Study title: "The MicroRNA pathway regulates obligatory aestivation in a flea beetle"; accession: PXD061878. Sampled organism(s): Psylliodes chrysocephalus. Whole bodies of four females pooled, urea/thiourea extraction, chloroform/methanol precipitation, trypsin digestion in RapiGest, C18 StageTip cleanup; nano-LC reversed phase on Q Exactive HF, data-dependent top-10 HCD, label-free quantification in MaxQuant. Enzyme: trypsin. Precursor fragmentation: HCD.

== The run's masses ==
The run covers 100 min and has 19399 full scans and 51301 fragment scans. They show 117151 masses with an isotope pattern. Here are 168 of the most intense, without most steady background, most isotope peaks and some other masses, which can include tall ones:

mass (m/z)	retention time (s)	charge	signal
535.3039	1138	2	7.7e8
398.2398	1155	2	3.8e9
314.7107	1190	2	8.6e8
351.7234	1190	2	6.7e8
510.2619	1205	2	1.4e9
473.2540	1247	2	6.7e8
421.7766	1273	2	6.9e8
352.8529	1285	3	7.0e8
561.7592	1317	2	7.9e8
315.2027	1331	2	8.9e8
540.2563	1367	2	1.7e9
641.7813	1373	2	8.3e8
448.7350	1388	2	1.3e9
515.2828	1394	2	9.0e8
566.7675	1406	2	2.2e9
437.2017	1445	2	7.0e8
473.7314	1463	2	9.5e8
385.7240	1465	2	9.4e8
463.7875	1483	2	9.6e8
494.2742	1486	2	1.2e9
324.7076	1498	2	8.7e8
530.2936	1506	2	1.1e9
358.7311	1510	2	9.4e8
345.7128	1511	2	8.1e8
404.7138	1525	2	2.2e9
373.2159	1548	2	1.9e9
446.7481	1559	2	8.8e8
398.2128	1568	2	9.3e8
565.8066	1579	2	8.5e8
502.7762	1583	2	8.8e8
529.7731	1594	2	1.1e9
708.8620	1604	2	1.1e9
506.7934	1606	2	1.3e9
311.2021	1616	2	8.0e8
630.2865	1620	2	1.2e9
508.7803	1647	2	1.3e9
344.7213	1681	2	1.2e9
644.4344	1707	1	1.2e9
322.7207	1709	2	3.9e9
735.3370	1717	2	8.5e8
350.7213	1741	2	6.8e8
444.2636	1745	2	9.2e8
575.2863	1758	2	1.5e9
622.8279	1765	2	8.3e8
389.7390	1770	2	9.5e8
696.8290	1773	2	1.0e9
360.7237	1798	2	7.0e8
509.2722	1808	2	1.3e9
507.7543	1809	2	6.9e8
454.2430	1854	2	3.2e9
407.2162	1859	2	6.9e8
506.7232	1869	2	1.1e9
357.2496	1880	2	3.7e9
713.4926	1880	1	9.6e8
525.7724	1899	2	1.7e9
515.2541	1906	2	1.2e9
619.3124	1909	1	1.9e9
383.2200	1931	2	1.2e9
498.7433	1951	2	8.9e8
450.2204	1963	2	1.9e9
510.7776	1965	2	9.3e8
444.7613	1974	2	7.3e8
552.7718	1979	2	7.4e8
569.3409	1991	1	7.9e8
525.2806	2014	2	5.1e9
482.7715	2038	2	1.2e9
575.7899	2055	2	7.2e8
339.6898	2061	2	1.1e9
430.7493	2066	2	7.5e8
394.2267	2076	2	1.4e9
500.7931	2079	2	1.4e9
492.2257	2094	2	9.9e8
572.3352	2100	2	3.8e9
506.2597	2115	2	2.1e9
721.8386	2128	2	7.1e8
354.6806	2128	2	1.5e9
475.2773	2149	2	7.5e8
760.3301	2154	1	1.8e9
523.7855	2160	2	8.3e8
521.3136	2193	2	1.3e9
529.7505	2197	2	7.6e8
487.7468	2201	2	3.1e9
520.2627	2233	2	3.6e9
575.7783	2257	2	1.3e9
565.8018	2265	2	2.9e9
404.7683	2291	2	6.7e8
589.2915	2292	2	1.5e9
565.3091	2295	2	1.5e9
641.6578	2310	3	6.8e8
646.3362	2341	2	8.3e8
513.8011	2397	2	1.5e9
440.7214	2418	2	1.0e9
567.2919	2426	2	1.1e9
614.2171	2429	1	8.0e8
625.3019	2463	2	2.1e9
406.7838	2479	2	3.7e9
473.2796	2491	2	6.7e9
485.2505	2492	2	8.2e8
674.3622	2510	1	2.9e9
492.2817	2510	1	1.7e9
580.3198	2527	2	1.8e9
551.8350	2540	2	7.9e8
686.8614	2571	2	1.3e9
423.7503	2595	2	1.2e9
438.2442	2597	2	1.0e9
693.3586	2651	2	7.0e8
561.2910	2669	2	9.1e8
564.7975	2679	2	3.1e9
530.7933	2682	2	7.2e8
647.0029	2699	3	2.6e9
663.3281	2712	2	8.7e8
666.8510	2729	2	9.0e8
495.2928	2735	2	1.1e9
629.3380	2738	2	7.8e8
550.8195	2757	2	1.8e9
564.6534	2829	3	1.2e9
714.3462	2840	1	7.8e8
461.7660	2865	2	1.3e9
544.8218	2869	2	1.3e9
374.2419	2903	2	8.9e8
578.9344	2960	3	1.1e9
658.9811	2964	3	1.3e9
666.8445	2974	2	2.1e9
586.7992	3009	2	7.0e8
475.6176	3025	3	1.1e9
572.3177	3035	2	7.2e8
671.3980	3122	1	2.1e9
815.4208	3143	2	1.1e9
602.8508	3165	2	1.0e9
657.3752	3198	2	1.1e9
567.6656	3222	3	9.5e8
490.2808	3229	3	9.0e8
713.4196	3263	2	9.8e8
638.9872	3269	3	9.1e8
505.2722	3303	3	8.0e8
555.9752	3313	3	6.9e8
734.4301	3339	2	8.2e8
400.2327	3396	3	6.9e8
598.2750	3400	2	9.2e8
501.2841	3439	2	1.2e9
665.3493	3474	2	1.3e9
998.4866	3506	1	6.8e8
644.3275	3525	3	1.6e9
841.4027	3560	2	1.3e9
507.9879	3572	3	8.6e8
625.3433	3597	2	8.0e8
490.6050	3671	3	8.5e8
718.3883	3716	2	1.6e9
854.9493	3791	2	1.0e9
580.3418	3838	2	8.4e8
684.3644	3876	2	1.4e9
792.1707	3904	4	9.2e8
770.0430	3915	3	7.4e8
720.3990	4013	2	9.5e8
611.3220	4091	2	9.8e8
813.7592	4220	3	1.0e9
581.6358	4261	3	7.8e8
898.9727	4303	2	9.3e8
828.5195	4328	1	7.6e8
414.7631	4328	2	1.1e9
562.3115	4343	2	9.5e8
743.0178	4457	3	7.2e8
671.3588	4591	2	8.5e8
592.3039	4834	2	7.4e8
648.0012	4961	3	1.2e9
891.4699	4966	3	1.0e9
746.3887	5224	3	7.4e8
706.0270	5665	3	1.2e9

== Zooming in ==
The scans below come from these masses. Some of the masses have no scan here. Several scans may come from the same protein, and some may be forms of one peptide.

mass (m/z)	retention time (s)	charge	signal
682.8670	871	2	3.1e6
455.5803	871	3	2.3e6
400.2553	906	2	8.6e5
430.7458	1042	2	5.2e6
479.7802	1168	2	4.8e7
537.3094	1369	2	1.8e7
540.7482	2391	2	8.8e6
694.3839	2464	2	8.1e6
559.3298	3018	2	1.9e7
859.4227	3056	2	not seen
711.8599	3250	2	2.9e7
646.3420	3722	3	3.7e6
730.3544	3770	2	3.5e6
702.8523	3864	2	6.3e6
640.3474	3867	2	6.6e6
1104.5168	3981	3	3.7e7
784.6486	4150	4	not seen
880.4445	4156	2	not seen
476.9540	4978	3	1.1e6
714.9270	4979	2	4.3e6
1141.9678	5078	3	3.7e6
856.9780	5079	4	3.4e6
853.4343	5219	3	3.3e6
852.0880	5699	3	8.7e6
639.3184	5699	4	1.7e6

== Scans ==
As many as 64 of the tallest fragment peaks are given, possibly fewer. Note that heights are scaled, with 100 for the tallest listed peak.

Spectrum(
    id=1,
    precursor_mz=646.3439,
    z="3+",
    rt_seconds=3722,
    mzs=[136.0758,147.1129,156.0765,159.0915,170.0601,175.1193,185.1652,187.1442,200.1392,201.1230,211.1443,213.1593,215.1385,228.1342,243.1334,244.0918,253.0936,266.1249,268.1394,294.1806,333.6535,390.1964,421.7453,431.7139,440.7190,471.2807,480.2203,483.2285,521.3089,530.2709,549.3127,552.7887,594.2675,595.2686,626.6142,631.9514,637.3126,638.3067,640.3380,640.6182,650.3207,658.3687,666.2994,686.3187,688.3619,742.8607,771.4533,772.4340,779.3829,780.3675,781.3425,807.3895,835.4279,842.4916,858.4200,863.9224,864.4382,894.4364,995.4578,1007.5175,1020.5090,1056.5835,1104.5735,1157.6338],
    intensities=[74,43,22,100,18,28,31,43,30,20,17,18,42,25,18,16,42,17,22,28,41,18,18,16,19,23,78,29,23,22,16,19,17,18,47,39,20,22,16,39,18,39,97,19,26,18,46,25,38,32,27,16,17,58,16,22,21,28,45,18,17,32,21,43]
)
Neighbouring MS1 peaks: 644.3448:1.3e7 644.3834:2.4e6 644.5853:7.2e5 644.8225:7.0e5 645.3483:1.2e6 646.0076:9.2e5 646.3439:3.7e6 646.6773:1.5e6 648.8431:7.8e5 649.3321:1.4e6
Interpretation: HDNLWLTDVALHQVFK isolated at M+1
Confidence in the match: secure
Also possible: nothing close
Protein: peptidylamidoglycolate lyase (PSYICH_LOCUS14091, A0A9P0DDQ7)
Assignments: 147.11 = y1 | 159.09 = immonium W | 187.14 = int. LT-CO | 200.14 = int. NL-CO | 215.14 = int. LT | 228.13 = int. NL | 253.09 = b2 | 266.12 = int. HQ | 294.18 = y2 | 333.65 = b5++ | 390.20 = b6++ | 421.75 = y7++ | 431.71 = b7-H2O++ | 440.72 = b7++ | 471.28 = y8++ | 480.22 = b4 | 521.31 = y4 | 638.31 = a5 | 640.34 = parent-NH3+++ | 658.37 = y5 | 666.30 = b5 | 771.45 = y6 | 779.38 = b6 | 842.49 = y7 | 995.46 = b8 | 1056.58 = y9 | 1157.63 = y10

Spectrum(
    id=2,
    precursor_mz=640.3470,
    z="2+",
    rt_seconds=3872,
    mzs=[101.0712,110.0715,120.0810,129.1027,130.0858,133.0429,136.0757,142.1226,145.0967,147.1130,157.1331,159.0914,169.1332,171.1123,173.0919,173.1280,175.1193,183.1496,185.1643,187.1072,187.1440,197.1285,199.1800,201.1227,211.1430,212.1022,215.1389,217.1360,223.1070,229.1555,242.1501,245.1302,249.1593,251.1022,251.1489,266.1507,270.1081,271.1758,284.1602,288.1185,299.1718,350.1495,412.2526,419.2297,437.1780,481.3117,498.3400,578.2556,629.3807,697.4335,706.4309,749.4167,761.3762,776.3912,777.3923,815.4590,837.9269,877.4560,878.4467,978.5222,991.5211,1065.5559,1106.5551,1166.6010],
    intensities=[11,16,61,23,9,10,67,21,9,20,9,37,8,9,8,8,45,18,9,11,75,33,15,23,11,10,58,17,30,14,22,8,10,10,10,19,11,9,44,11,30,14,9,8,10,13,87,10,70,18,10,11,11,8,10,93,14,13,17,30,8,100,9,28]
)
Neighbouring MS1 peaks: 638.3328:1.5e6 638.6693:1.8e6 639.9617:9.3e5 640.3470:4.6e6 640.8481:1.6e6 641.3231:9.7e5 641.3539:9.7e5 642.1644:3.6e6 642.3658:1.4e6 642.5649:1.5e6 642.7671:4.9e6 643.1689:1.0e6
Interpretation: ITSYWMPLIR
Confidence in the match: secure
Also possible: nothing close
Protein: Mitochondrial Rho GTPase (PSYICH_LOCUS11895, A0A9P0D1Q0)
Assignments: 136.08 = immonium Y | 159.09 = immonium W | 175.12 = y1 | 183.15 = int. PL-CO | 187.14 = a2 | 197.13 = b2-H2O | 211.14 = int. PL | 215.14 = b2 | 223.11 = int. SY-CO | 251.10 = int. SY | 271.18 = y2-NH3 | 284.16 = b3-H2O | 350.15 = int. YW | 481.31 = y4-NH3 | 498.34 = y4 | 629.38 = y5 | 815.46 = y6 | 978.52 = y7 | 1065.56 = y8 | 1166.60 = y9

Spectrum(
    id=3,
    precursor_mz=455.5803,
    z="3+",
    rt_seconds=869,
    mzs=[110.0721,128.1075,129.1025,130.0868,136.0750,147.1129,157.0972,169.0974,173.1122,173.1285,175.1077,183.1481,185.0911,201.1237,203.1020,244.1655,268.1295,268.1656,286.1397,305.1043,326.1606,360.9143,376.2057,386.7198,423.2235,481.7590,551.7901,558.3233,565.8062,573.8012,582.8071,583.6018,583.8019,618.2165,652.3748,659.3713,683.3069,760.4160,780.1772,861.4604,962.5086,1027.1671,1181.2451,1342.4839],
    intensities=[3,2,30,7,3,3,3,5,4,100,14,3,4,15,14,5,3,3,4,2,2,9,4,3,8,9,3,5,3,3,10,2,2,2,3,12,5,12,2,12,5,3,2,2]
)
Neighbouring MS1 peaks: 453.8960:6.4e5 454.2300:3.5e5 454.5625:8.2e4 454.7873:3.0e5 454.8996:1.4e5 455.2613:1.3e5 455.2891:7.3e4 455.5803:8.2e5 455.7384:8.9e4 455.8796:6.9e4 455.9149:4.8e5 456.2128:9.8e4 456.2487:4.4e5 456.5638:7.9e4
Interpretation: SITTTTTTGEKPK
Confidence in the match: secure
Also possible: nothing close
Protein: H15 domain-containing protein (PSYICH_LOCUS8053, A0A9P0CQA8)
Assignments: 129.10 = y1-H2O | 130.09 = y1-NH3 | 147.11 = y1 | 173.13 = a2 | 175.11 = int. TT-CO | 185.09 = int. TT-H2O | 201.12 = b2 | 203.10 = int. TT | 244.17 = y2 | 481.76 = y9++ | 558.32 = y5 | 573.80 = y11-H2O++ | 582.81 = y11++ | 659.37 = y6 | 760.42 = y7 | 861.46 = y8 | 962.51 = y9

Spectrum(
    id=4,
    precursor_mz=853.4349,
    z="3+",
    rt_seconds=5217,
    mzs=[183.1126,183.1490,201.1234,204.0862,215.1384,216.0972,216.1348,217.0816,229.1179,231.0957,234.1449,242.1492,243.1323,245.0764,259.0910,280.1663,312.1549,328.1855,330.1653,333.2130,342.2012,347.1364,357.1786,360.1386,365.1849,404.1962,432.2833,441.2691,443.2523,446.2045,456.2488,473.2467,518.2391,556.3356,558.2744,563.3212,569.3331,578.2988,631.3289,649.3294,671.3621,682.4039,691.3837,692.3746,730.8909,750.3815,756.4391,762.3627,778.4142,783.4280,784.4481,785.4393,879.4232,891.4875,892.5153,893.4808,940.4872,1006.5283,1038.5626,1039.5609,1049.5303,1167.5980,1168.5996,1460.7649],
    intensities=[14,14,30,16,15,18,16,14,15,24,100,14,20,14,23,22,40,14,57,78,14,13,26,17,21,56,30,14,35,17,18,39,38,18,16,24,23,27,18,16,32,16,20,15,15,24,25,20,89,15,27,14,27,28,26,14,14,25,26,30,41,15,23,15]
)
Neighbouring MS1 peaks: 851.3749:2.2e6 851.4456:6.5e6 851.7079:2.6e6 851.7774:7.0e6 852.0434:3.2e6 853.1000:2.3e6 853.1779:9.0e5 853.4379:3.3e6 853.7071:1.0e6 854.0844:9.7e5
Interpretation: ISELLDLSSAETEEFLSQMVVSK isolated at M+3
Confidence in the match: secure
Also possible: nothing close
Protein: PCI domain-containing protein (PSYICH_LOCUS10605, A0A9P0GHI3)
Assignments: 183.11 = b2-H2O | 201.12 = b2 | 215.14 = int. EL-CO | 216.10 = int. SQ | 216.13 = y2-H2O | 217.08 = int. SE | 229.12 = int. LD | 231.10 = int. ET | 234.14 = y2 | 243.13 = int. EL | 259.09 = int. EE | 312.15 = b3-H2O | 330.17 = b3 | 333.21 = y3 | 342.20 = int. LLD | 347.14 = int. SQM | 360.14 = int. ETE | 432.28 = y4 | 443.25 = b4 | 446.20 = int. SQMV | 556.34 = b5 | 563.32 = y5 | 671.36 = b6 | 691.38 = y6 | 778.41 = y7 | 784.45 = b7 | 891.49 = y8 | 940.49 = b9-H2O | 1038.56 = y9 | 1039.56 = y9 isotope | 1167.60 = y10 | 1168.60 = y10 isotope

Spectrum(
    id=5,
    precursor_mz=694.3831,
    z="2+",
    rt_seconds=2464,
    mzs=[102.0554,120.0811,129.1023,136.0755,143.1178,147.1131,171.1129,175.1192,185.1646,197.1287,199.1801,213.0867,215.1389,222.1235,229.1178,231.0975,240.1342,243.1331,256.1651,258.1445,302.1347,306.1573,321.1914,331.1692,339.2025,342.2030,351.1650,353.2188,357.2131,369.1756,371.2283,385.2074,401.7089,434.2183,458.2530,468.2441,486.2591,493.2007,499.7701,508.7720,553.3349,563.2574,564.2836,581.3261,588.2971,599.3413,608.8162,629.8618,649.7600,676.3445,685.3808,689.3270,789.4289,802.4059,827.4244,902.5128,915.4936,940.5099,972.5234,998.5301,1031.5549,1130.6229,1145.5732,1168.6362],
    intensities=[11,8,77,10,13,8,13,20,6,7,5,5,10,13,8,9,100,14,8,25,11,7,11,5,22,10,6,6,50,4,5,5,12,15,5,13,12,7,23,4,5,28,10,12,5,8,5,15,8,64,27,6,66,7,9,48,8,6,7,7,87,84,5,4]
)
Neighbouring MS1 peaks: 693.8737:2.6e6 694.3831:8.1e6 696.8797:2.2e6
Interpretation: EKVELILEQMR
Confidence in the match: secure
Also possible: nothing close
Protein: PCI domain-containing protein (PSYICH_LOCUS10605, A0A9P0GHI3)
Assignments: 102.06 = a1 | 175.12 = y1 | 215.14 = int. EL-CO | 229.12 = int. VE | 240.13 = b2-H2O | 243.13 = int. EL | 258.14 = b2 | 306.16 = y2 | 339.20 = b3-H2O | 342.20 = int. VEL | 357.21 = b3 | 434.22 = y3 | 468.24 = b4-H2O | 486.26 = b4 | 563.26 = y4 | 581.33 = b5-H2O | 599.34 = b5 | 629.86 = y10++ | 676.34 = y5 | 685.38 = parent-H2O++ | 789.43 = y6 | 902.51 = y7 | 1031.55 = y8 | 1130.62 = y9

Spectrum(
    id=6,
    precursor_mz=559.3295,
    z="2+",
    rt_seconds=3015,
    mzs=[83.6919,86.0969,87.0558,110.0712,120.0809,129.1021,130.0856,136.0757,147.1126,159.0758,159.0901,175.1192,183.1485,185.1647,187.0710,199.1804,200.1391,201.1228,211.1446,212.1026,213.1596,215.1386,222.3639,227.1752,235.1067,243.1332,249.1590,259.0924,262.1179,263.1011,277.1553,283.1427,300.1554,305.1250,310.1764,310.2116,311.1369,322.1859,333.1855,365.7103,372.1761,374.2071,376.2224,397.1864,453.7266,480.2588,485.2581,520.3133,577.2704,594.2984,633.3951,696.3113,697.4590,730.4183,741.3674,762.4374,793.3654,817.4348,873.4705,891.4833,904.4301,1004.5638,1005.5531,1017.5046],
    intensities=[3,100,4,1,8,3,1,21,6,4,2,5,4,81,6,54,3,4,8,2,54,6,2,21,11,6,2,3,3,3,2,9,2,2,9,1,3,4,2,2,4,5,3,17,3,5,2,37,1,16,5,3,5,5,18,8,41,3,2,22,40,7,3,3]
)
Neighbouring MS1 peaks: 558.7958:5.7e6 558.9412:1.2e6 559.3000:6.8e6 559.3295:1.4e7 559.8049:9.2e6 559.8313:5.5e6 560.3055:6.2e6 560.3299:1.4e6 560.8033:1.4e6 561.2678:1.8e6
Interpretation: ILEEIPLYK
Confidence in the match: secure
Also possible: nothing close
Protein: PCI domain-containing protein (PSYICH_LOCUS10605, A0A9P0GHI3)
Assignments: 86.10 = immonium L/I | 129.10 = y1-H2O | 130.09 = y1-NH3 | 136.08 = immonium Y | 147.11 = y1 | 183.15 = int. IP-CO | 199.18 = a2 | 211.14 = int. IP | 215.14 = int. LE-CO | 227.18 = b2 | 243.13 = int. LE | 249.16 = int. LY-CO | 259.09 = int. EE | 277.16 = int. LY | 310.18 = y2 | 372.18 = int. LEE | 374.21 = int. PLY | 485.26 = b4 | 520.31 = y4 | 633.40 = y5 | 762.44 = y6 | 873.47 = y7-H2O | 891.48 = y7 | 1004.56 = y8
Looks chimeric with: VIYFNFTGR, charge 2, m/z 558.80; its peaks: 175.12 = y1 | 213.16 = b2 | 333.19 = y3 | 376.22 = b3 | 480.26 = y4 | 594.30 = y5 | 741.37 = y6 | 904.43 = y7

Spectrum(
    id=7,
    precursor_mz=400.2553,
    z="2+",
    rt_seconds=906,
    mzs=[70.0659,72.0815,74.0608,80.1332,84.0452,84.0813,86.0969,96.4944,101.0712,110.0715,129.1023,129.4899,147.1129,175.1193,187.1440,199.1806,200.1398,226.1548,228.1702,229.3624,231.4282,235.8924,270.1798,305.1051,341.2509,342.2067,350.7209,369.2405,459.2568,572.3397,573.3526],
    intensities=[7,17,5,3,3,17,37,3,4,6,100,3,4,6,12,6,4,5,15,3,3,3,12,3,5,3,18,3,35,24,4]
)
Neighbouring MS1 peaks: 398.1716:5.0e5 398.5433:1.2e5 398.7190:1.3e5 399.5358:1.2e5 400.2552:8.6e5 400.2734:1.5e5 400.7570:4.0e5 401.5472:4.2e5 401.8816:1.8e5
Interpretation: unidentified

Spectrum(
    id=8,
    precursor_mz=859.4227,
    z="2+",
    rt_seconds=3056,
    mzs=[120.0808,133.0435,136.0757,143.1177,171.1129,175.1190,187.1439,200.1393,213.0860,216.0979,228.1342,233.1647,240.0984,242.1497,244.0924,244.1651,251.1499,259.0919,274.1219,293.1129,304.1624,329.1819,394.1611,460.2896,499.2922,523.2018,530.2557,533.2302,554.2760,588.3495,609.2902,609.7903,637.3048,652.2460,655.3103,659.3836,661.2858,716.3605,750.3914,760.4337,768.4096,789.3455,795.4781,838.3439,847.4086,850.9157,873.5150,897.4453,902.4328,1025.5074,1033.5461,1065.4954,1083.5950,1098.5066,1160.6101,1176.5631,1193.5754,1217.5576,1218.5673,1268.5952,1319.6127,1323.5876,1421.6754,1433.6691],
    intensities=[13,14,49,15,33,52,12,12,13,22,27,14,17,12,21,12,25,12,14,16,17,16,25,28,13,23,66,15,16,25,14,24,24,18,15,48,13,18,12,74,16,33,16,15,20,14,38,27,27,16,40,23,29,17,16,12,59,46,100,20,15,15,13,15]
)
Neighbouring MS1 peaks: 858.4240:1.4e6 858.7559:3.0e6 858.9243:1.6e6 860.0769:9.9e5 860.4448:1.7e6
Interpretation: AVLN[+0.9840]TPC[+57.0215]IMSVPEER isolated at M+1
Confidence in the match: uncertain
Also possible: AVLNTPC[+57.0215]IMSVPEER isolated at M+2 - outside chance
Deamidation and a 13C precursor both add about 1 Da.
Protein: PCI domain-containing protein (PSYICH_LOCUS10605, A0A9P0GHI3)
Assignments (top candidate): 133.04 = immonium C(cam) | 143.12 = a2 | 171.11 = b2 | 175.12 = y1 | 304.16 = y2 | 530.26 = y4 | 609.29 = y10++ | 609.79 = y10++ isotope | 716.36 = y6 | 847.41 = y7 | 1217.56 = y10 | 1218.57 = y10 isotope

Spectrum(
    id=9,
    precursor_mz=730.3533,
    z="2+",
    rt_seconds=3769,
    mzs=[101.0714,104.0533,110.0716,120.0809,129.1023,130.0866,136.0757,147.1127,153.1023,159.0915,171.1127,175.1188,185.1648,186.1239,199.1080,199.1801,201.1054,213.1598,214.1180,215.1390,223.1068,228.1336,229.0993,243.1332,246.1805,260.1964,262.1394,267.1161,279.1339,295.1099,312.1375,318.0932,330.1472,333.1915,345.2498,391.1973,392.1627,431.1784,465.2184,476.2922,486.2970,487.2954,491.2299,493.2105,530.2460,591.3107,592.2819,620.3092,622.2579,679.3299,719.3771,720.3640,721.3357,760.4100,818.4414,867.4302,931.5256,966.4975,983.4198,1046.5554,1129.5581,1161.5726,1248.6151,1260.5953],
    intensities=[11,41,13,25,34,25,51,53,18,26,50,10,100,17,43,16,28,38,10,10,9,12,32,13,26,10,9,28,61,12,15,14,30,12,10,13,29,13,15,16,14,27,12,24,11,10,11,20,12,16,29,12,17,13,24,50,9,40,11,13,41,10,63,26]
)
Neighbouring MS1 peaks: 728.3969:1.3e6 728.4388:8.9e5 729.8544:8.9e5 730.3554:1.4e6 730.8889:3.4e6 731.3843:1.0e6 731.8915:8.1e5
Interpretation: TPMYVFEDMVVK isolated at M+1
Confidence in the match: secure
Also possible: nothing close
Protein: Uncharacterized protein (PSYICH_LOCUS8387, A0A9P0D1C8)
Assignments: 104.05 = immonium M | 120.08 = immonium F | 129.10 = y1-H2O | 130.09 = y1-NH3 | 136.08 = immonium Y | 147.11 = y1 | 171.11 = a2 | 199.11 = b2 | 201.11 = int. PM-CO | 229.10 = int. PM | 246.18 = y2 | 267.12 = int. MY-CO | 295.11 = int. MY | 312.14 = b3-H2O | 330.15 = b3 | 345.25 = y3 | 392.16 = int. PMY | 465.22 = a4 | 476.29 = y4 | 491.23 = int. PMYV | 493.21 = b4 | 591.31 = y5 | 592.28 = b5 | 679.33 = y11++ | 720.36 = y6 | 721.34 = parent-NH3++ | 867.43 = y7 | 966.50 = y8 | 983.42 = b8 | 1129.56 = y9 | 1260.60 = y10

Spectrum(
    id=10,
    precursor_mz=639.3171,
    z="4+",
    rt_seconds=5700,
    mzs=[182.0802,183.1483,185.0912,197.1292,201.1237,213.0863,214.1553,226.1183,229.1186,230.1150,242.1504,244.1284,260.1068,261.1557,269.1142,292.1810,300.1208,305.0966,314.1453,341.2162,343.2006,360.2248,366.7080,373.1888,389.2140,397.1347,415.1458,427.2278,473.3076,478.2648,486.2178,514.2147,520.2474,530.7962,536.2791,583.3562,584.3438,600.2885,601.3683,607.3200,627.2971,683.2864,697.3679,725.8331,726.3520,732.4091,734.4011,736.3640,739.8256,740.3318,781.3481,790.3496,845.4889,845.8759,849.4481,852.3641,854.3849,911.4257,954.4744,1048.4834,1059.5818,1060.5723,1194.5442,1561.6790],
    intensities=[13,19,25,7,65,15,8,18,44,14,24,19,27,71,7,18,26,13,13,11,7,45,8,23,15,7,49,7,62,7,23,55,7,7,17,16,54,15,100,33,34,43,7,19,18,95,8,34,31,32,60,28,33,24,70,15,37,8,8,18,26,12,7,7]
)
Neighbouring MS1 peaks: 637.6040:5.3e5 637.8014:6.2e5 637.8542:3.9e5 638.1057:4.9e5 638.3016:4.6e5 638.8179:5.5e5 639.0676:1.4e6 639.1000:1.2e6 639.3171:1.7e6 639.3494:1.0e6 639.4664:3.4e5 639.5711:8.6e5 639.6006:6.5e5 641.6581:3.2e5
Interpretation: DPSDVLNDWAHDLTQLMQLVNK isolated at M+2
Confidence in the match: probable
Also possible: nothing close
Protein: PCI domain-containing protein (PSYICH_LOCUS10605, A0A9P0GHI3)
Assignments: 185.09 = a2 | 201.12 = int. DL-CO | 213.09 = b2 | 214.16 = int. QL-CO | 229.12 = int. DL | 230.12 = int. TQ | 242.15 = int. QL | 244.13 = y2-NH3 | 260.11 = int. MQ | 261.16 = y2 | 300.12 = b3 | 341.22 = int. QLV | 343.20 = y3-NH3 | 360.22 = y3 | 366.71 = y6++ | 373.19 = int. QLM | 397.13 = b4-H2O | 415.15 = b4 | 473.31 = y4 | 486.22 = a5 | 514.21 = b5 | 584.34 = y5-NH3 | 601.37 = y5 | 627.30 = b6 | 683.29 = b12++ | 732.41 = y6 | 739.83 = b13++ | 740.33 = b13++ isotope | 781.35 = b14-H2O++ | 790.35 = b14++ | 845.49 = y7 | 845.88 = b15-NH3++ | 854.38 = b15++ | 954.47 = y16-H2O++ | 1561.68 = b14-H2O

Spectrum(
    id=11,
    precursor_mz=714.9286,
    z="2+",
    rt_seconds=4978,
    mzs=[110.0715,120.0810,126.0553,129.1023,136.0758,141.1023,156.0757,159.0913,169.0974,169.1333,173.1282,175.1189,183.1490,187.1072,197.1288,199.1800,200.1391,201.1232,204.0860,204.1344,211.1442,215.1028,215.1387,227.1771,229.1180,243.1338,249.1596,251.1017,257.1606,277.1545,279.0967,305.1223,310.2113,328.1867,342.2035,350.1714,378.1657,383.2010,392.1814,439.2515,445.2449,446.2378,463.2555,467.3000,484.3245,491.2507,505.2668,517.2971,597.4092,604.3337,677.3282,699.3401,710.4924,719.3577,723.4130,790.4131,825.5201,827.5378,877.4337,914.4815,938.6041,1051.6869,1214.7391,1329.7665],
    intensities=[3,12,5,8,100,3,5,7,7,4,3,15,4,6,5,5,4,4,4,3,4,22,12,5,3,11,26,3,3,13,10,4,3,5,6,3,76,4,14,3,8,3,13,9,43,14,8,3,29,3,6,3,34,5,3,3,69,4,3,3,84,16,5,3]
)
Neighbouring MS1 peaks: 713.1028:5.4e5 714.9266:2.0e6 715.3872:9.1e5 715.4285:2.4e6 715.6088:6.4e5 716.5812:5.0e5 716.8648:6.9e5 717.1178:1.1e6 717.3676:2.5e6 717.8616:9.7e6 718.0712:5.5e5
Interpretation: VDYILDIIPIVR
Confidence in the match: secure
Also possible: nothing close
Protein: Uncharacterized protein (PSYICH_LOCUS8387, A0A9P0D1C8)
Assignments: 136.08 = immonium Y | 175.12 = y1 | 183.15 = int. IP-CO | 187.11 = a2 | 199.18 = int. IL-CO | 201.12 = int. LD-CO | 211.14 = int. IP | 215.10 = b2 | 227.18 = int. IL | 229.12 = int. LD | 249.16 = int. YI-CO | 251.10 = int. DY-CO | 257.16 = y2-NH3 | 277.15 = int. YI | 279.10 = int. DY | 310.21 = int. PIV | 342.20 = int. ILD | 350.17 = a3 | 378.17 = b3 | 392.18 = int. DYI | 439.25 = int. DIIP | 463.26 = a4 | 467.30 = y4-NH3 | 484.32 = y4 | 491.25 = b4 | 505.27 = int. DYIL | 597.41 = y5 | 604.33 = b5 | 710.49 = y6 | 719.36 = b6 | 825.52 = y7 | 938.60 = y8 | 1051.69 = y9 | 1329.77 = y11

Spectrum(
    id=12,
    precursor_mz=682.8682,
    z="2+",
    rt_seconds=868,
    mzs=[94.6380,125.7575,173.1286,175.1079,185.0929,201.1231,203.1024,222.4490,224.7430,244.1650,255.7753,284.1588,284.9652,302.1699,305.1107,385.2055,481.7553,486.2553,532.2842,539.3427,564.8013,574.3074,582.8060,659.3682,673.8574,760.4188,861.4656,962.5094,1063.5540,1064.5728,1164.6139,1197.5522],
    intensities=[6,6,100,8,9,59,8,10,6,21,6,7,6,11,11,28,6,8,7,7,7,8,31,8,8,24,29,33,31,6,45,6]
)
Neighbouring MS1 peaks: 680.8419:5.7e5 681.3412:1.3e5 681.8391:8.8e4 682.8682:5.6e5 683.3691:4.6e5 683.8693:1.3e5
The same neutral mass as scan 3, in a different charge state and at about the same time. Recurring here: scan 3's b2, y2, y6, y7, y8, y9, y9++ and y11++.
Interpretation: SITTTTTTGEKPK
Confidence in the match: secure
Also possible: nothing close
Protein: H15 domain-containing protein (PSYICH_LOCUS8053, A0A9P0CQA8)
Assignments: 173.13 = a2 | 175.11 = int. TT-CO | 185.09 = int. TT-H2O | 201.12 = b2 | 203.10 = int. TT | 244.17 = y2 | 284.16 = b3-H2O | 302.17 = b3 | 385.21 = b4-H2O | 481.76 = y9++ | 486.26 = b5-H2O | 532.28 = y10++ | 582.81 = y11++ | 659.37 = y6 | 673.86 = parent-H2O++ | 760.42 = y7 | 861.47 = y8 | 962.51 = y9 | 1063.55 = y10 | 1164.61 = y11

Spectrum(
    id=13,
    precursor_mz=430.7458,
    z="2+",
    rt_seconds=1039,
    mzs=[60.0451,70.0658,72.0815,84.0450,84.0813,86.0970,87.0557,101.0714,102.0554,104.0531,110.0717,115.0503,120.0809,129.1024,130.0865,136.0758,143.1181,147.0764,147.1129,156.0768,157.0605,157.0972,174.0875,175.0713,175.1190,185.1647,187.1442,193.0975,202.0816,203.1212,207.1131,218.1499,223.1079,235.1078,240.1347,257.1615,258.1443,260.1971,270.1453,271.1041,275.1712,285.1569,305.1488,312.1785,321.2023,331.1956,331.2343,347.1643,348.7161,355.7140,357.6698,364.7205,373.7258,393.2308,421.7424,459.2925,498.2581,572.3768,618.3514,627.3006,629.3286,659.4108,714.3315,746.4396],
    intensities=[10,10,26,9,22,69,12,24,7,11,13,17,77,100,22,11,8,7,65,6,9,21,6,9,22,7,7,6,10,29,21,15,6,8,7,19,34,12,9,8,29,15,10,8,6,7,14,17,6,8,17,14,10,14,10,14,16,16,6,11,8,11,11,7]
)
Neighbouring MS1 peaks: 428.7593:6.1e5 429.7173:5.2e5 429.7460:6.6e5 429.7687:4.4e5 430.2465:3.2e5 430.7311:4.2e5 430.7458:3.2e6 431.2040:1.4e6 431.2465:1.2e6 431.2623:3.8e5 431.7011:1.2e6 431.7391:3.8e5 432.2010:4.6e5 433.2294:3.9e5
Interpretation: GGSSLQAIK
Confidence in the match: secure
Also possible: nothing close
Protein: H15 domain-containing protein (PSYICH_LOCUS8053, A0A9P0CQA8)
Assignments: 60.05 = immonium S | 84.05 = immonium Q-NH3 | 84.08 = immonium K-NH3 | 86.10 = immonium L/I | 87.06 = a2 | 101.07 = immonium Q | 115.05 = b2 | 129.10 = y1-H2O | 130.09 = y1-NH3 | 147.11 = y1 | 174.09 = a3 | 202.08 = b3 | 260.20 = y2 | 271.10 = b4-H2O | 321.20 = y6-H2O++ | 331.23 = y3 | 364.72 = y7-H2O++ | 373.73 = y7++ | 393.23 = y8-H2O++ | 421.74 = parent-H2O++ | 459.29 = y4 | 572.38 = y5 | 659.41 = y6 | 746.44 = y7

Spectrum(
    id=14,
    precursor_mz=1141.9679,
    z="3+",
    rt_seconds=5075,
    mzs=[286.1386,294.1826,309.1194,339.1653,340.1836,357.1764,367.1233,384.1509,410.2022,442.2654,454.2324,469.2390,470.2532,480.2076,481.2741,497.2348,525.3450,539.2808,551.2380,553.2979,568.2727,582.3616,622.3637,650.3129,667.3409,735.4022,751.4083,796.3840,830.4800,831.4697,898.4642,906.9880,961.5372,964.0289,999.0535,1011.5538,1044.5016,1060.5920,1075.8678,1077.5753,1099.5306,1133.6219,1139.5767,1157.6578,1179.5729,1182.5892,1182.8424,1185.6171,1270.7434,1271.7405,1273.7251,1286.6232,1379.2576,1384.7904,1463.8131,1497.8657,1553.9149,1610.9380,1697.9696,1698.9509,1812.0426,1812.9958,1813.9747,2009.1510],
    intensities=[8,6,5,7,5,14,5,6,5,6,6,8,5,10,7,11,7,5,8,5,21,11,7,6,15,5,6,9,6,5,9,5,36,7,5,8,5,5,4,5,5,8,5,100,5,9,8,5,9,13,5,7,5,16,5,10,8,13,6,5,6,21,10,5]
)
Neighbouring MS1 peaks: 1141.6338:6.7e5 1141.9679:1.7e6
Interpretation: NPDGLAVEFTIEKPTLSILNLPVPIEAQYIK isolated at M+1
Confidence in the match: secure
Also possible: nothing close
Protein: Uncharacterized protein (PSYICH_LOCUS8387, A0A9P0D1C8)
Assignments: 286.14 = int. DGL | 294.18 = int. PVP | 309.12 = b3-H2O | 357.18 = int. DGLA | 367.12 = b4-NH3 | 384.15 = b4 | 454.23 = int. PDGLA | 469.24 = a5 | 480.21 = b5-NH3 | 481.27 = y8++ | 497.23 = b5 | 539.28 = int. PIEAQ | 551.24 = b6-NH3 | 553.30 = int. PDGLAV | 568.27 = b6 | 622.36 = y5 | 650.31 = b7-NH3 | 667.34 = b7 | 751.41 = y6 | 796.38 = b8 | 898.46 = b17-NH3++ | 961.54 = y8 | 1011.55 = b19-NH3++ | 1044.50 = b10 | 1060.59 = y9 | 1133.62 = b21++ | 1139.58 = b11-H2O | 1157.66 = y10 | 1270.74 = y11 | 1271.74 = y11 isotope | 1286.62 = b12 | 1384.79 = y12 | 1463.81 = y26++ | 1497.87 = y13 | 1610.94 = y14 | 1697.97 = y15 | 2009.15 = y18

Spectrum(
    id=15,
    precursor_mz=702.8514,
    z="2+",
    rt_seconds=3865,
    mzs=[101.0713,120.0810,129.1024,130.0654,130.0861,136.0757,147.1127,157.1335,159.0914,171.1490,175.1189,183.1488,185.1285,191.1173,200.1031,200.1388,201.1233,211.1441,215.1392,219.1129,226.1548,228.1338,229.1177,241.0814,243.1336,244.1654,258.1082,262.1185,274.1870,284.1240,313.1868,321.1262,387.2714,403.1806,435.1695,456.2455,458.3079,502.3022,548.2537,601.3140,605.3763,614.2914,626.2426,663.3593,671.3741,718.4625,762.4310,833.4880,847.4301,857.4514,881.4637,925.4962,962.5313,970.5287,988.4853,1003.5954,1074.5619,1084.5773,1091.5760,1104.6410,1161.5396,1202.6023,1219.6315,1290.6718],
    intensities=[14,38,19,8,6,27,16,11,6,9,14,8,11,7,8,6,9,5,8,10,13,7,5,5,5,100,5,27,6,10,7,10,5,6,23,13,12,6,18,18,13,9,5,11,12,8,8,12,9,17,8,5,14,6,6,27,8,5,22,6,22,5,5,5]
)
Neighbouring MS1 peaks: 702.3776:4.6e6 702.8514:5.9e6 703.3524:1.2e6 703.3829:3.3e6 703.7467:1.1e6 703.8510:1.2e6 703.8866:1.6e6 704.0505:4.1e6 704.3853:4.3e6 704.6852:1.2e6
Interpretation: [+42.0106]-MFNLWSKPDPK
Confidence in the match: secure
Also possible: nothing close
Protein: Uncharacterized protein (PSYICH_LOCUS2812, A0A9P0CJH3)
Assignments: 120.08 = immonium F | 129.10 = y1-H2O | 130.09 = y1-NH3 | 147.11 = y1 | 159.09 = immonium W | 226.15 = y2-H2O | 244.17 = y2 | 313.19 = int. SKP | 321.13 = b2 | 435.17 = b3 | 456.25 = y4 | 548.25 = b4 | 671.37 = y6 | 857.45 = y7 | 970.53 = y8 | 1084.58 = y9 | 1161.54 = b9

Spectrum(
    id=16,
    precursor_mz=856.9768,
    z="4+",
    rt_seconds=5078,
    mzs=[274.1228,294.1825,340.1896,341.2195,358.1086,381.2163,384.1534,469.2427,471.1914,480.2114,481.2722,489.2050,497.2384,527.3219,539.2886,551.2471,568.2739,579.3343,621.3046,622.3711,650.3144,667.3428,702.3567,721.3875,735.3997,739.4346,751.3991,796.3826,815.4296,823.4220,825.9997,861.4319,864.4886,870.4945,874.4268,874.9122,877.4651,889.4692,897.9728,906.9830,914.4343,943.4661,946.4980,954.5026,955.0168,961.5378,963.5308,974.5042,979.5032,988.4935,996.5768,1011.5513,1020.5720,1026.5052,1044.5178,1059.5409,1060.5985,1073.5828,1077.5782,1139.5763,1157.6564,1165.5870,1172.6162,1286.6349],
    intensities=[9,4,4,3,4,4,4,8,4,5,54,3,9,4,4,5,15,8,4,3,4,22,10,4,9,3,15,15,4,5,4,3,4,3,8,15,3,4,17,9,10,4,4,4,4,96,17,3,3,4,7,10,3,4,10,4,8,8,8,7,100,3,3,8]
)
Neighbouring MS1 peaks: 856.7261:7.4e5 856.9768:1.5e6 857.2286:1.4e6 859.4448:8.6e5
Interpretation: NPDGLAVEFTIEKPTLSILNLPVPIEAQYIK isolated at M+2
Confidence in the match: favoured
Also possible: NPDGLAVEFTIEKPTLSILN[+0.9840]LPVPIEAQYIK isolated at M+1 - outside chance
Deamidation and a 13C precursor both add about 1 Da.
Protein: Uncharacterized protein (PSYICH_LOCUS8387, A0A9P0D1C8)
Assignments (top candidate): 294.18 = int. PVP | 340.19 = int. PIE | 341.22 = int. ILN | 384.15 = b4 | 469.24 = a5 | 480.21 = b5-NH3 | 481.27 = y8++ | 497.24 = b5 | 539.29 = int. PIEAQ | 551.25 = b6-NH3 | 568.27 = b6 | 579.33 = y10++ | 650.31 = b7-NH3 | 667.34 = b7 | 751.40 = y6 | 796.38 = b8 | 864.49 = y7 | 897.97 = b17-H2O++ | 906.98 = b17++ | 943.47 = b9 | 954.50 = b18-H2O++ | 955.02 = b18-NH3++ | 961.54 = y8 | 963.53 = b18++ | 996.58 = y18-NH3++ | 1011.55 = b19-NH3++ | 1026.51 = b10-H2O | 1044.52 = b10 | 1060.60 = y9 | 1139.58 = b11-H2O | 1157.66 = y10 | 1286.63 = b12

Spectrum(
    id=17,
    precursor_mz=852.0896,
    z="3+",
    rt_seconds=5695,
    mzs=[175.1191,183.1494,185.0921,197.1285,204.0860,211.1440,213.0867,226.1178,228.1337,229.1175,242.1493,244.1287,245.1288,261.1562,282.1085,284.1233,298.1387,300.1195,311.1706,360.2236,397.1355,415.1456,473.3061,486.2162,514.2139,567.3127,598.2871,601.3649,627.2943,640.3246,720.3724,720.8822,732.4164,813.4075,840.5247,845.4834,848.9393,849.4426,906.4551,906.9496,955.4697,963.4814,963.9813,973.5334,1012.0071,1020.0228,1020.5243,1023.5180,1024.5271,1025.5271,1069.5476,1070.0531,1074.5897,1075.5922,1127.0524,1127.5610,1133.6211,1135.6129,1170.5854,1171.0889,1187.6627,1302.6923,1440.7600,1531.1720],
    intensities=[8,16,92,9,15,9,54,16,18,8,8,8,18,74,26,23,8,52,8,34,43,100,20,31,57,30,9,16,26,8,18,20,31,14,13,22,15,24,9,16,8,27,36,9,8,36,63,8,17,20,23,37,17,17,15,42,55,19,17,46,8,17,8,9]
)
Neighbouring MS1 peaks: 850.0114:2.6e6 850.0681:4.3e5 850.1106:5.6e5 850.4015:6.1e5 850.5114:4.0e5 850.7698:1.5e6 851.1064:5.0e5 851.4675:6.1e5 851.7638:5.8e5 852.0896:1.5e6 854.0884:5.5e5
Interpretation: DPSDVLNDWAHDLTQLMQLVNK isolated at M+2
Confidence in the match: secure
Also possible: nothing close
Protein: PCI domain-containing protein (PSYICH_LOCUS10605, A0A9P0GHI3)
Assignments: 185.09 = a2 | 213.09 = b2 | 228.13 = int. LN | 229.12 = int. DL | 242.15 = int. QL | 244.13 = y2-NH3 | 245.13 = int. LM | 261.16 = y2 | 282.11 = b3-H2O | 300.12 = b3 | 360.22 = y3 | 397.14 = b4-H2O | 415.15 = b4 | 473.31 = y4 | 486.22 = a5 | 514.21 = b5 | 601.36 = y5 | 627.29 = b6 | 732.42 = y6 | 845.48 = y7 | 848.94 = y14++ | 849.44 = y14++ isotope | 906.46 = y15++ | 906.95 = y15++ isotope | 963.48 = y16++ | 963.98 = y16++ isotope | 973.53 = y8 | 1020.02 = y17++ | 1020.52 = y17++ isotope | 1069.55 = y18++ | 1070.05 = y18++ isotope | 1074.59 = y9 | 1075.59 = y9 isotope | 1127.05 = y19++ | 1127.56 = y19++ isotope | 1170.59 = y20++ | 1171.09 = y20++ isotope | 1187.66 = y10 | 1302.69 = y11

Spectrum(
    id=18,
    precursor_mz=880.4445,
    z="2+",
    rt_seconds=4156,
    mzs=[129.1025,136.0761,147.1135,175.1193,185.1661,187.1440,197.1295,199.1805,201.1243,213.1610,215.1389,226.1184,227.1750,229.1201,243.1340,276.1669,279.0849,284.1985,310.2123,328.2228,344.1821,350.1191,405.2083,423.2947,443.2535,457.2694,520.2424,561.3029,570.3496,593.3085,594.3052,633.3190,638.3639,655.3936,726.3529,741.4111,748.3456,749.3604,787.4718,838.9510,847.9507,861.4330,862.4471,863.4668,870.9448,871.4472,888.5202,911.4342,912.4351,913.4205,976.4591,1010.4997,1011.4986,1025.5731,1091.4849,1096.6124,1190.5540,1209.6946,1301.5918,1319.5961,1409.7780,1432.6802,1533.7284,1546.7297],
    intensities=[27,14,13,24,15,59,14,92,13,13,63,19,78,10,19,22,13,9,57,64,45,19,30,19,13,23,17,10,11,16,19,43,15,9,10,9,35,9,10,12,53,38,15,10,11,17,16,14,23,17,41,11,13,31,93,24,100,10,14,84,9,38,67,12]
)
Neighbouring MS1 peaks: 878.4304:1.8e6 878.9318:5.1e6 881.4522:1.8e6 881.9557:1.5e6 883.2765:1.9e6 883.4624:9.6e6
Interpretation: IITLEVDDLDLDETR
Confidence in the match: probable
Also possible: nothing close
Protein: Uncharacterized protein (PSYICH_LOCUS8387, A0A9P0D1C8)
Assignments: 175.12 = y1 | 187.14 = int. IT-CO | 197.13 = int. IT-H2O | 199.18 = a2 | 201.12 = int. EV-CO | 215.14 = int. IT | 227.18 = b2 | 229.12 = int. EV | 243.13 = int. LE | 276.17 = y2 | 310.21 = b3-H2O | 328.22 = b3 | 344.18 = int. TLE | 405.21 = y3 | 423.29 = b4-H2O | 443.25 = int. TLEV | 570.35 = b5 | 633.32 = y5 | 748.35 = y6 | 861.43 = y7 | 871.45 = parent-H2O++ | 976.46 = y8 | 1091.48 = y9 | 1190.55 = y10 | 1301.59 = y11-H2O | 1319.60 = y11 | 1432.68 = y12 | 1533.73 = y13

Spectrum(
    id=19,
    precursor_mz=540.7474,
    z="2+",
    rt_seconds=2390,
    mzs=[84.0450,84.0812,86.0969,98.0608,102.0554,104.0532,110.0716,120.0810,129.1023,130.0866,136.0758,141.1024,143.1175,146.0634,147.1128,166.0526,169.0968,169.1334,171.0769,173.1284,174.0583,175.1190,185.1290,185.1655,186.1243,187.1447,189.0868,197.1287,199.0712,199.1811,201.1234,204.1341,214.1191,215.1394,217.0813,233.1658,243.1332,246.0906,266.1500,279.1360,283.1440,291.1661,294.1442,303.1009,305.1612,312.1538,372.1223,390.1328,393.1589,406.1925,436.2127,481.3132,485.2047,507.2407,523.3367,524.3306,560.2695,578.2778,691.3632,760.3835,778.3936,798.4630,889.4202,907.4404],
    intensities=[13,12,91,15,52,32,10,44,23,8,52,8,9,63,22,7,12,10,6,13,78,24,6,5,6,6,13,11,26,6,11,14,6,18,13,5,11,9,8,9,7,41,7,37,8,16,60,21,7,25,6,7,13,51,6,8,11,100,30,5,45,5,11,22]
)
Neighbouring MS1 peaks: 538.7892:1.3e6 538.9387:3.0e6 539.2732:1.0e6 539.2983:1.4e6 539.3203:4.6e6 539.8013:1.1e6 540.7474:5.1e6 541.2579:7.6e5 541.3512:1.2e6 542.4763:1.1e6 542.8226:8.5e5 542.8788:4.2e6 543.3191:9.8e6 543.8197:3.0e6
Interpretation: [+42.0106]-MESLATDSGK
Confidence in the match: secure
Also possible: nothing close
Protein: PCI domain-containing protein (PSYICH_LOCUS10605, A0A9P0GHI3)
Assignments: 84.05 = immonium E-H2O | 84.08 = immonium K-NH3 | 86.10 = immonium L/I | 102.06 = immonium E | 104.05 = immonium M | 129.10 = y1-H2O | 130.09 = y1-NH3 | 146.06 = a1 | 147.11 = y1 | 173.13 = int. SL-CO | 174.06 = b1 | 185.13 = int. LA | 186.12 = y2-H2O | 189.09 = int. ES-CO | 199.07 = int. ES-H2O | 201.12 = int. SL | 204.13 = y2 | 217.08 = int. ES | 291.17 = y3 | 303.10 = b2 | 372.12 = b3-H2O | 390.13 = b3 | 406.19 = y4 | 485.20 = b4-H2O | 507.24 = y5 | 560.27 = y6-H2O | 578.28 = y6 | 691.36 = y7 | 760.38 = y8-H2O | 778.39 = y8 | 889.42 = y9-H2O | 907.44 = y9

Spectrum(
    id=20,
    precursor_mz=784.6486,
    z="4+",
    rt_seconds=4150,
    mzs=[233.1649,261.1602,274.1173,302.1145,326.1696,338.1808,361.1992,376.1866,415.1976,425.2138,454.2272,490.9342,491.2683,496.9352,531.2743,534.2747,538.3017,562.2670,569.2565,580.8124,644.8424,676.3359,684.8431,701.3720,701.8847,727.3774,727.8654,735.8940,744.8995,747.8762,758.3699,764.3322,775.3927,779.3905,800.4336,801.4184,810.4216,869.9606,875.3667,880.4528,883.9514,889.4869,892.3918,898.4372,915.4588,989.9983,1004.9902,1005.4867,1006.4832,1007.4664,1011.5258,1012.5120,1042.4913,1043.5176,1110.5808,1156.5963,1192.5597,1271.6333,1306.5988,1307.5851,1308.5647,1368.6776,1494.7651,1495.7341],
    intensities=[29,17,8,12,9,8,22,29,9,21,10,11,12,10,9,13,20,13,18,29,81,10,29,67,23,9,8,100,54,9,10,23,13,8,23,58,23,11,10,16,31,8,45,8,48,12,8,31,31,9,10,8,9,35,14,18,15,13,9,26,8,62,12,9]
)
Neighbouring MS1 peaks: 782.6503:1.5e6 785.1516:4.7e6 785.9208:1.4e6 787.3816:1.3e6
Interpretation: RPIVQAHSN[+0.9840]GVQISMFPDLQDVYLSYR isolated at M+1
Confidence in the match: probable
Also possible: nothing close
Protein: Uncharacterized protein (PSYICH_LOCUS8387, A0A9P0D1C8)
Assignments: 326.17 = int. PDL | 338.18 = y2 | 425.21 = y3 | 454.23 = int. PDLQ | 496.94 = b14+++ | 531.27 = b10++ | 538.30 = y4 | 569.26 = int. PDLQD | 580.81 = b11++ | 644.84 = b12++ | 676.34 = y11-NH3++ | 684.84 = y11++ | 701.37 = y5 | 735.89 = b14-H2O++ | 744.90 = b14++ | 758.37 = y12++ | 800.43 = y6 | 801.42 = b15-H2O++ | 810.42 = b15++ | 883.95 = b16++ | 889.49 = b8 | 898.44 = y7-NH3 | 915.46 = y7 | 990.00 = b18++ | 1043.52 = y8 | 1110.58 = b20++ | 1156.60 = y9 | 1271.63 = y10 | 1368.68 = y11

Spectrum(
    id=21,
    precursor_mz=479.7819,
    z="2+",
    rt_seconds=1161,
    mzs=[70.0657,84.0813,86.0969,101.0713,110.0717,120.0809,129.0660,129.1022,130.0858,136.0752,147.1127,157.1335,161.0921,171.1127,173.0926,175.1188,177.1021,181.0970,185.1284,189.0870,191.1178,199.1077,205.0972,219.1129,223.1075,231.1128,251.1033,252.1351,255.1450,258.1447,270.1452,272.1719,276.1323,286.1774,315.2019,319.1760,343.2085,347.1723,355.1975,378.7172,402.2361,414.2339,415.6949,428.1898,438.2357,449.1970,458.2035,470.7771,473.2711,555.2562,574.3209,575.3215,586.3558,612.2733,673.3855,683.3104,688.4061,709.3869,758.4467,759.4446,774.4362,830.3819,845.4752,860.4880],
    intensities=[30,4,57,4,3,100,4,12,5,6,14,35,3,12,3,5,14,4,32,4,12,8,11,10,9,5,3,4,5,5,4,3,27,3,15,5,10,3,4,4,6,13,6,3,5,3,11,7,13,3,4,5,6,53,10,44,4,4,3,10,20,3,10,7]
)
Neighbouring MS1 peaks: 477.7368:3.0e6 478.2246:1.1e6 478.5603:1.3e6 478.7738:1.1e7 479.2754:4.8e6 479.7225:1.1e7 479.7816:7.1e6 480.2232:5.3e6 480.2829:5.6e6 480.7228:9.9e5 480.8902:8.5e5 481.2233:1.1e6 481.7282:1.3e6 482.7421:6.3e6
Interpretation: IATSIASPAK
Confidence in the match: secure
Also possible: nothing close
Protein: H15 domain-containing protein (PSYICH_LOCUS8053, A0A9P0CQA8)
Assignments: 70.07 = immonium P | 84.08 = immonium K-NH3 | 86.10 = immonium L/I | 129.10 = y1-H2O | 130.09 = y1-NH3 | 147.11 = y1 | 157.13 = a2 | 185.13 = b2 | 286.18 = b3 | 315.20 = y3 | 355.20 = b4-H2O | 378.72 = y8-H2O++ | 402.24 = y4 | 414.23 = y9-H2O++ | 470.78 = parent-H2O++ | 473.27 = y5 | 586.36 = y6 | 673.39 = y7 | 774.44 = y8 | 845.48 = y9

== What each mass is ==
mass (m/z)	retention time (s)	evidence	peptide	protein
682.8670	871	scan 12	SITTTTTTGEKPK	H15 domain-containing protein (A0A9P0CQA8)
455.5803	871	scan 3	SITTTTTTGEKPK	H15 domain-containing protein (A0A9P0CQA8)
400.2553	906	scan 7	unknown	-
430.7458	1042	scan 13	GGSSLQAIK	H15 domain-containing protein (A0A9P0CQA8)
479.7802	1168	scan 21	IATSIASPAK	H15 domain-containing protein (A0A9P0CQA8)
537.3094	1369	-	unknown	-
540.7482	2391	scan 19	[+42.0106]-MESLATDSGK	PCI domain-containing protein (A0A9P0GHI3)
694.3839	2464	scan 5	EKVELILEQMR	PCI domain-containing protein (A0A9P0GHI3)
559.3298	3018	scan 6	ILEEIPLYK	PCI domain-containing protein (A0A9P0GHI3)
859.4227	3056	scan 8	AVLN[+0.9840]TPC[+57.0215]IMSVPEER isolated at M+1 (uncertain)	PCI domain-containing protein (A0A9P0GHI3)
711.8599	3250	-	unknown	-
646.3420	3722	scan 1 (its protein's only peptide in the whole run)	HDNLWLTDVALHQVFK isolated at M+1	peptidylamidoglycolate lyase (A0A9P0DDQ7) (rests on one peptide)
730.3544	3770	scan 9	TPMYVFEDMVVK isolated at M+1	Uncharacterized protein (A0A9P0D1C8)
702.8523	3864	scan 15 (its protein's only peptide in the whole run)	[+42.0106]-MFNLWSKPDPK	Uncharacterized protein (A0A9P0CJH3) (rests on one peptide)
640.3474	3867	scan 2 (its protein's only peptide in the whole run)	ITSYWMPLIR	Mitochondrial Rho GTPase (A0A9P0D1Q0) (rests on one peptide)
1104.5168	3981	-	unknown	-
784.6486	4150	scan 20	RPIVQAHSN[+0.9840]GVQISMFPDLQDVYLSYR isolated at M+1	Uncharacterized protein (A0A9P0D1C8)
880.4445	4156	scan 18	IITLEVDDLDLDETR	Uncharacterized protein (A0A9P0D1C8)
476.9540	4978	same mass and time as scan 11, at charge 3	VDYILDIIPIVR	Uncharacterized protein (A0A9P0D1C8)
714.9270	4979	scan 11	VDYILDIIPIVR	Uncharacterized protein (A0A9P0D1C8)
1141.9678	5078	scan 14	NPDGLAVEFTIEKPTLSILNLPVPIEAQYIK isolated at M+1	Uncharacterized protein (A0A9P0D1C8)
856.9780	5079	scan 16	NPDGLAVEFTIEKPTLSILNLPVPIEAQYIK isolated at M+2 (uncertain)	Uncharacterized protein (A0A9P0D1C8)
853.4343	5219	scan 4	ISELLDLSSAETEEFLSQMVVSK isolated at M+3	PCI domain-containing protein (A0A9P0GHI3)
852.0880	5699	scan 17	DPSDVLNDWAHDLTQLMQLVNK isolated at M+2	PCI domain-containing protein (A0A9P0GHI3)
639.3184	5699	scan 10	DPSDVLNDWAHDLTQLMQLVNK isolated at M+2	PCI domain-containing protein (A0A9P0GHI3)

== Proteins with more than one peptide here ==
- Scans 3, 12, 13 and 21: 3 peptides of H15 domain-containing protein (PSYICH_LOCUS8053, A0A9P0CQA8). These scans cover residues 58-66, 144-156 and 189-198 of its 243 residues.
- Scans 4, 5, 6, 8, 10, 17 and 19: 6 peptides of PCI domain-containing protein (PSYICH_LOCUS10605, A0A9P0GHI3). These scans cover residues 1-10, 179-189, 247-261, 293-301, 369-391 and 411-432 of its 452 residues.
- Scans 9, 11, 14, 16, 18 and 20: 5 peptides of Uncharacterized protein (PSYICH_LOCUS8387, A0A9P0D1C8). These scans cover residues 362-376, 925-955, 1514-1525, 1770-1781 and 2620-2646 of its 3584 residues.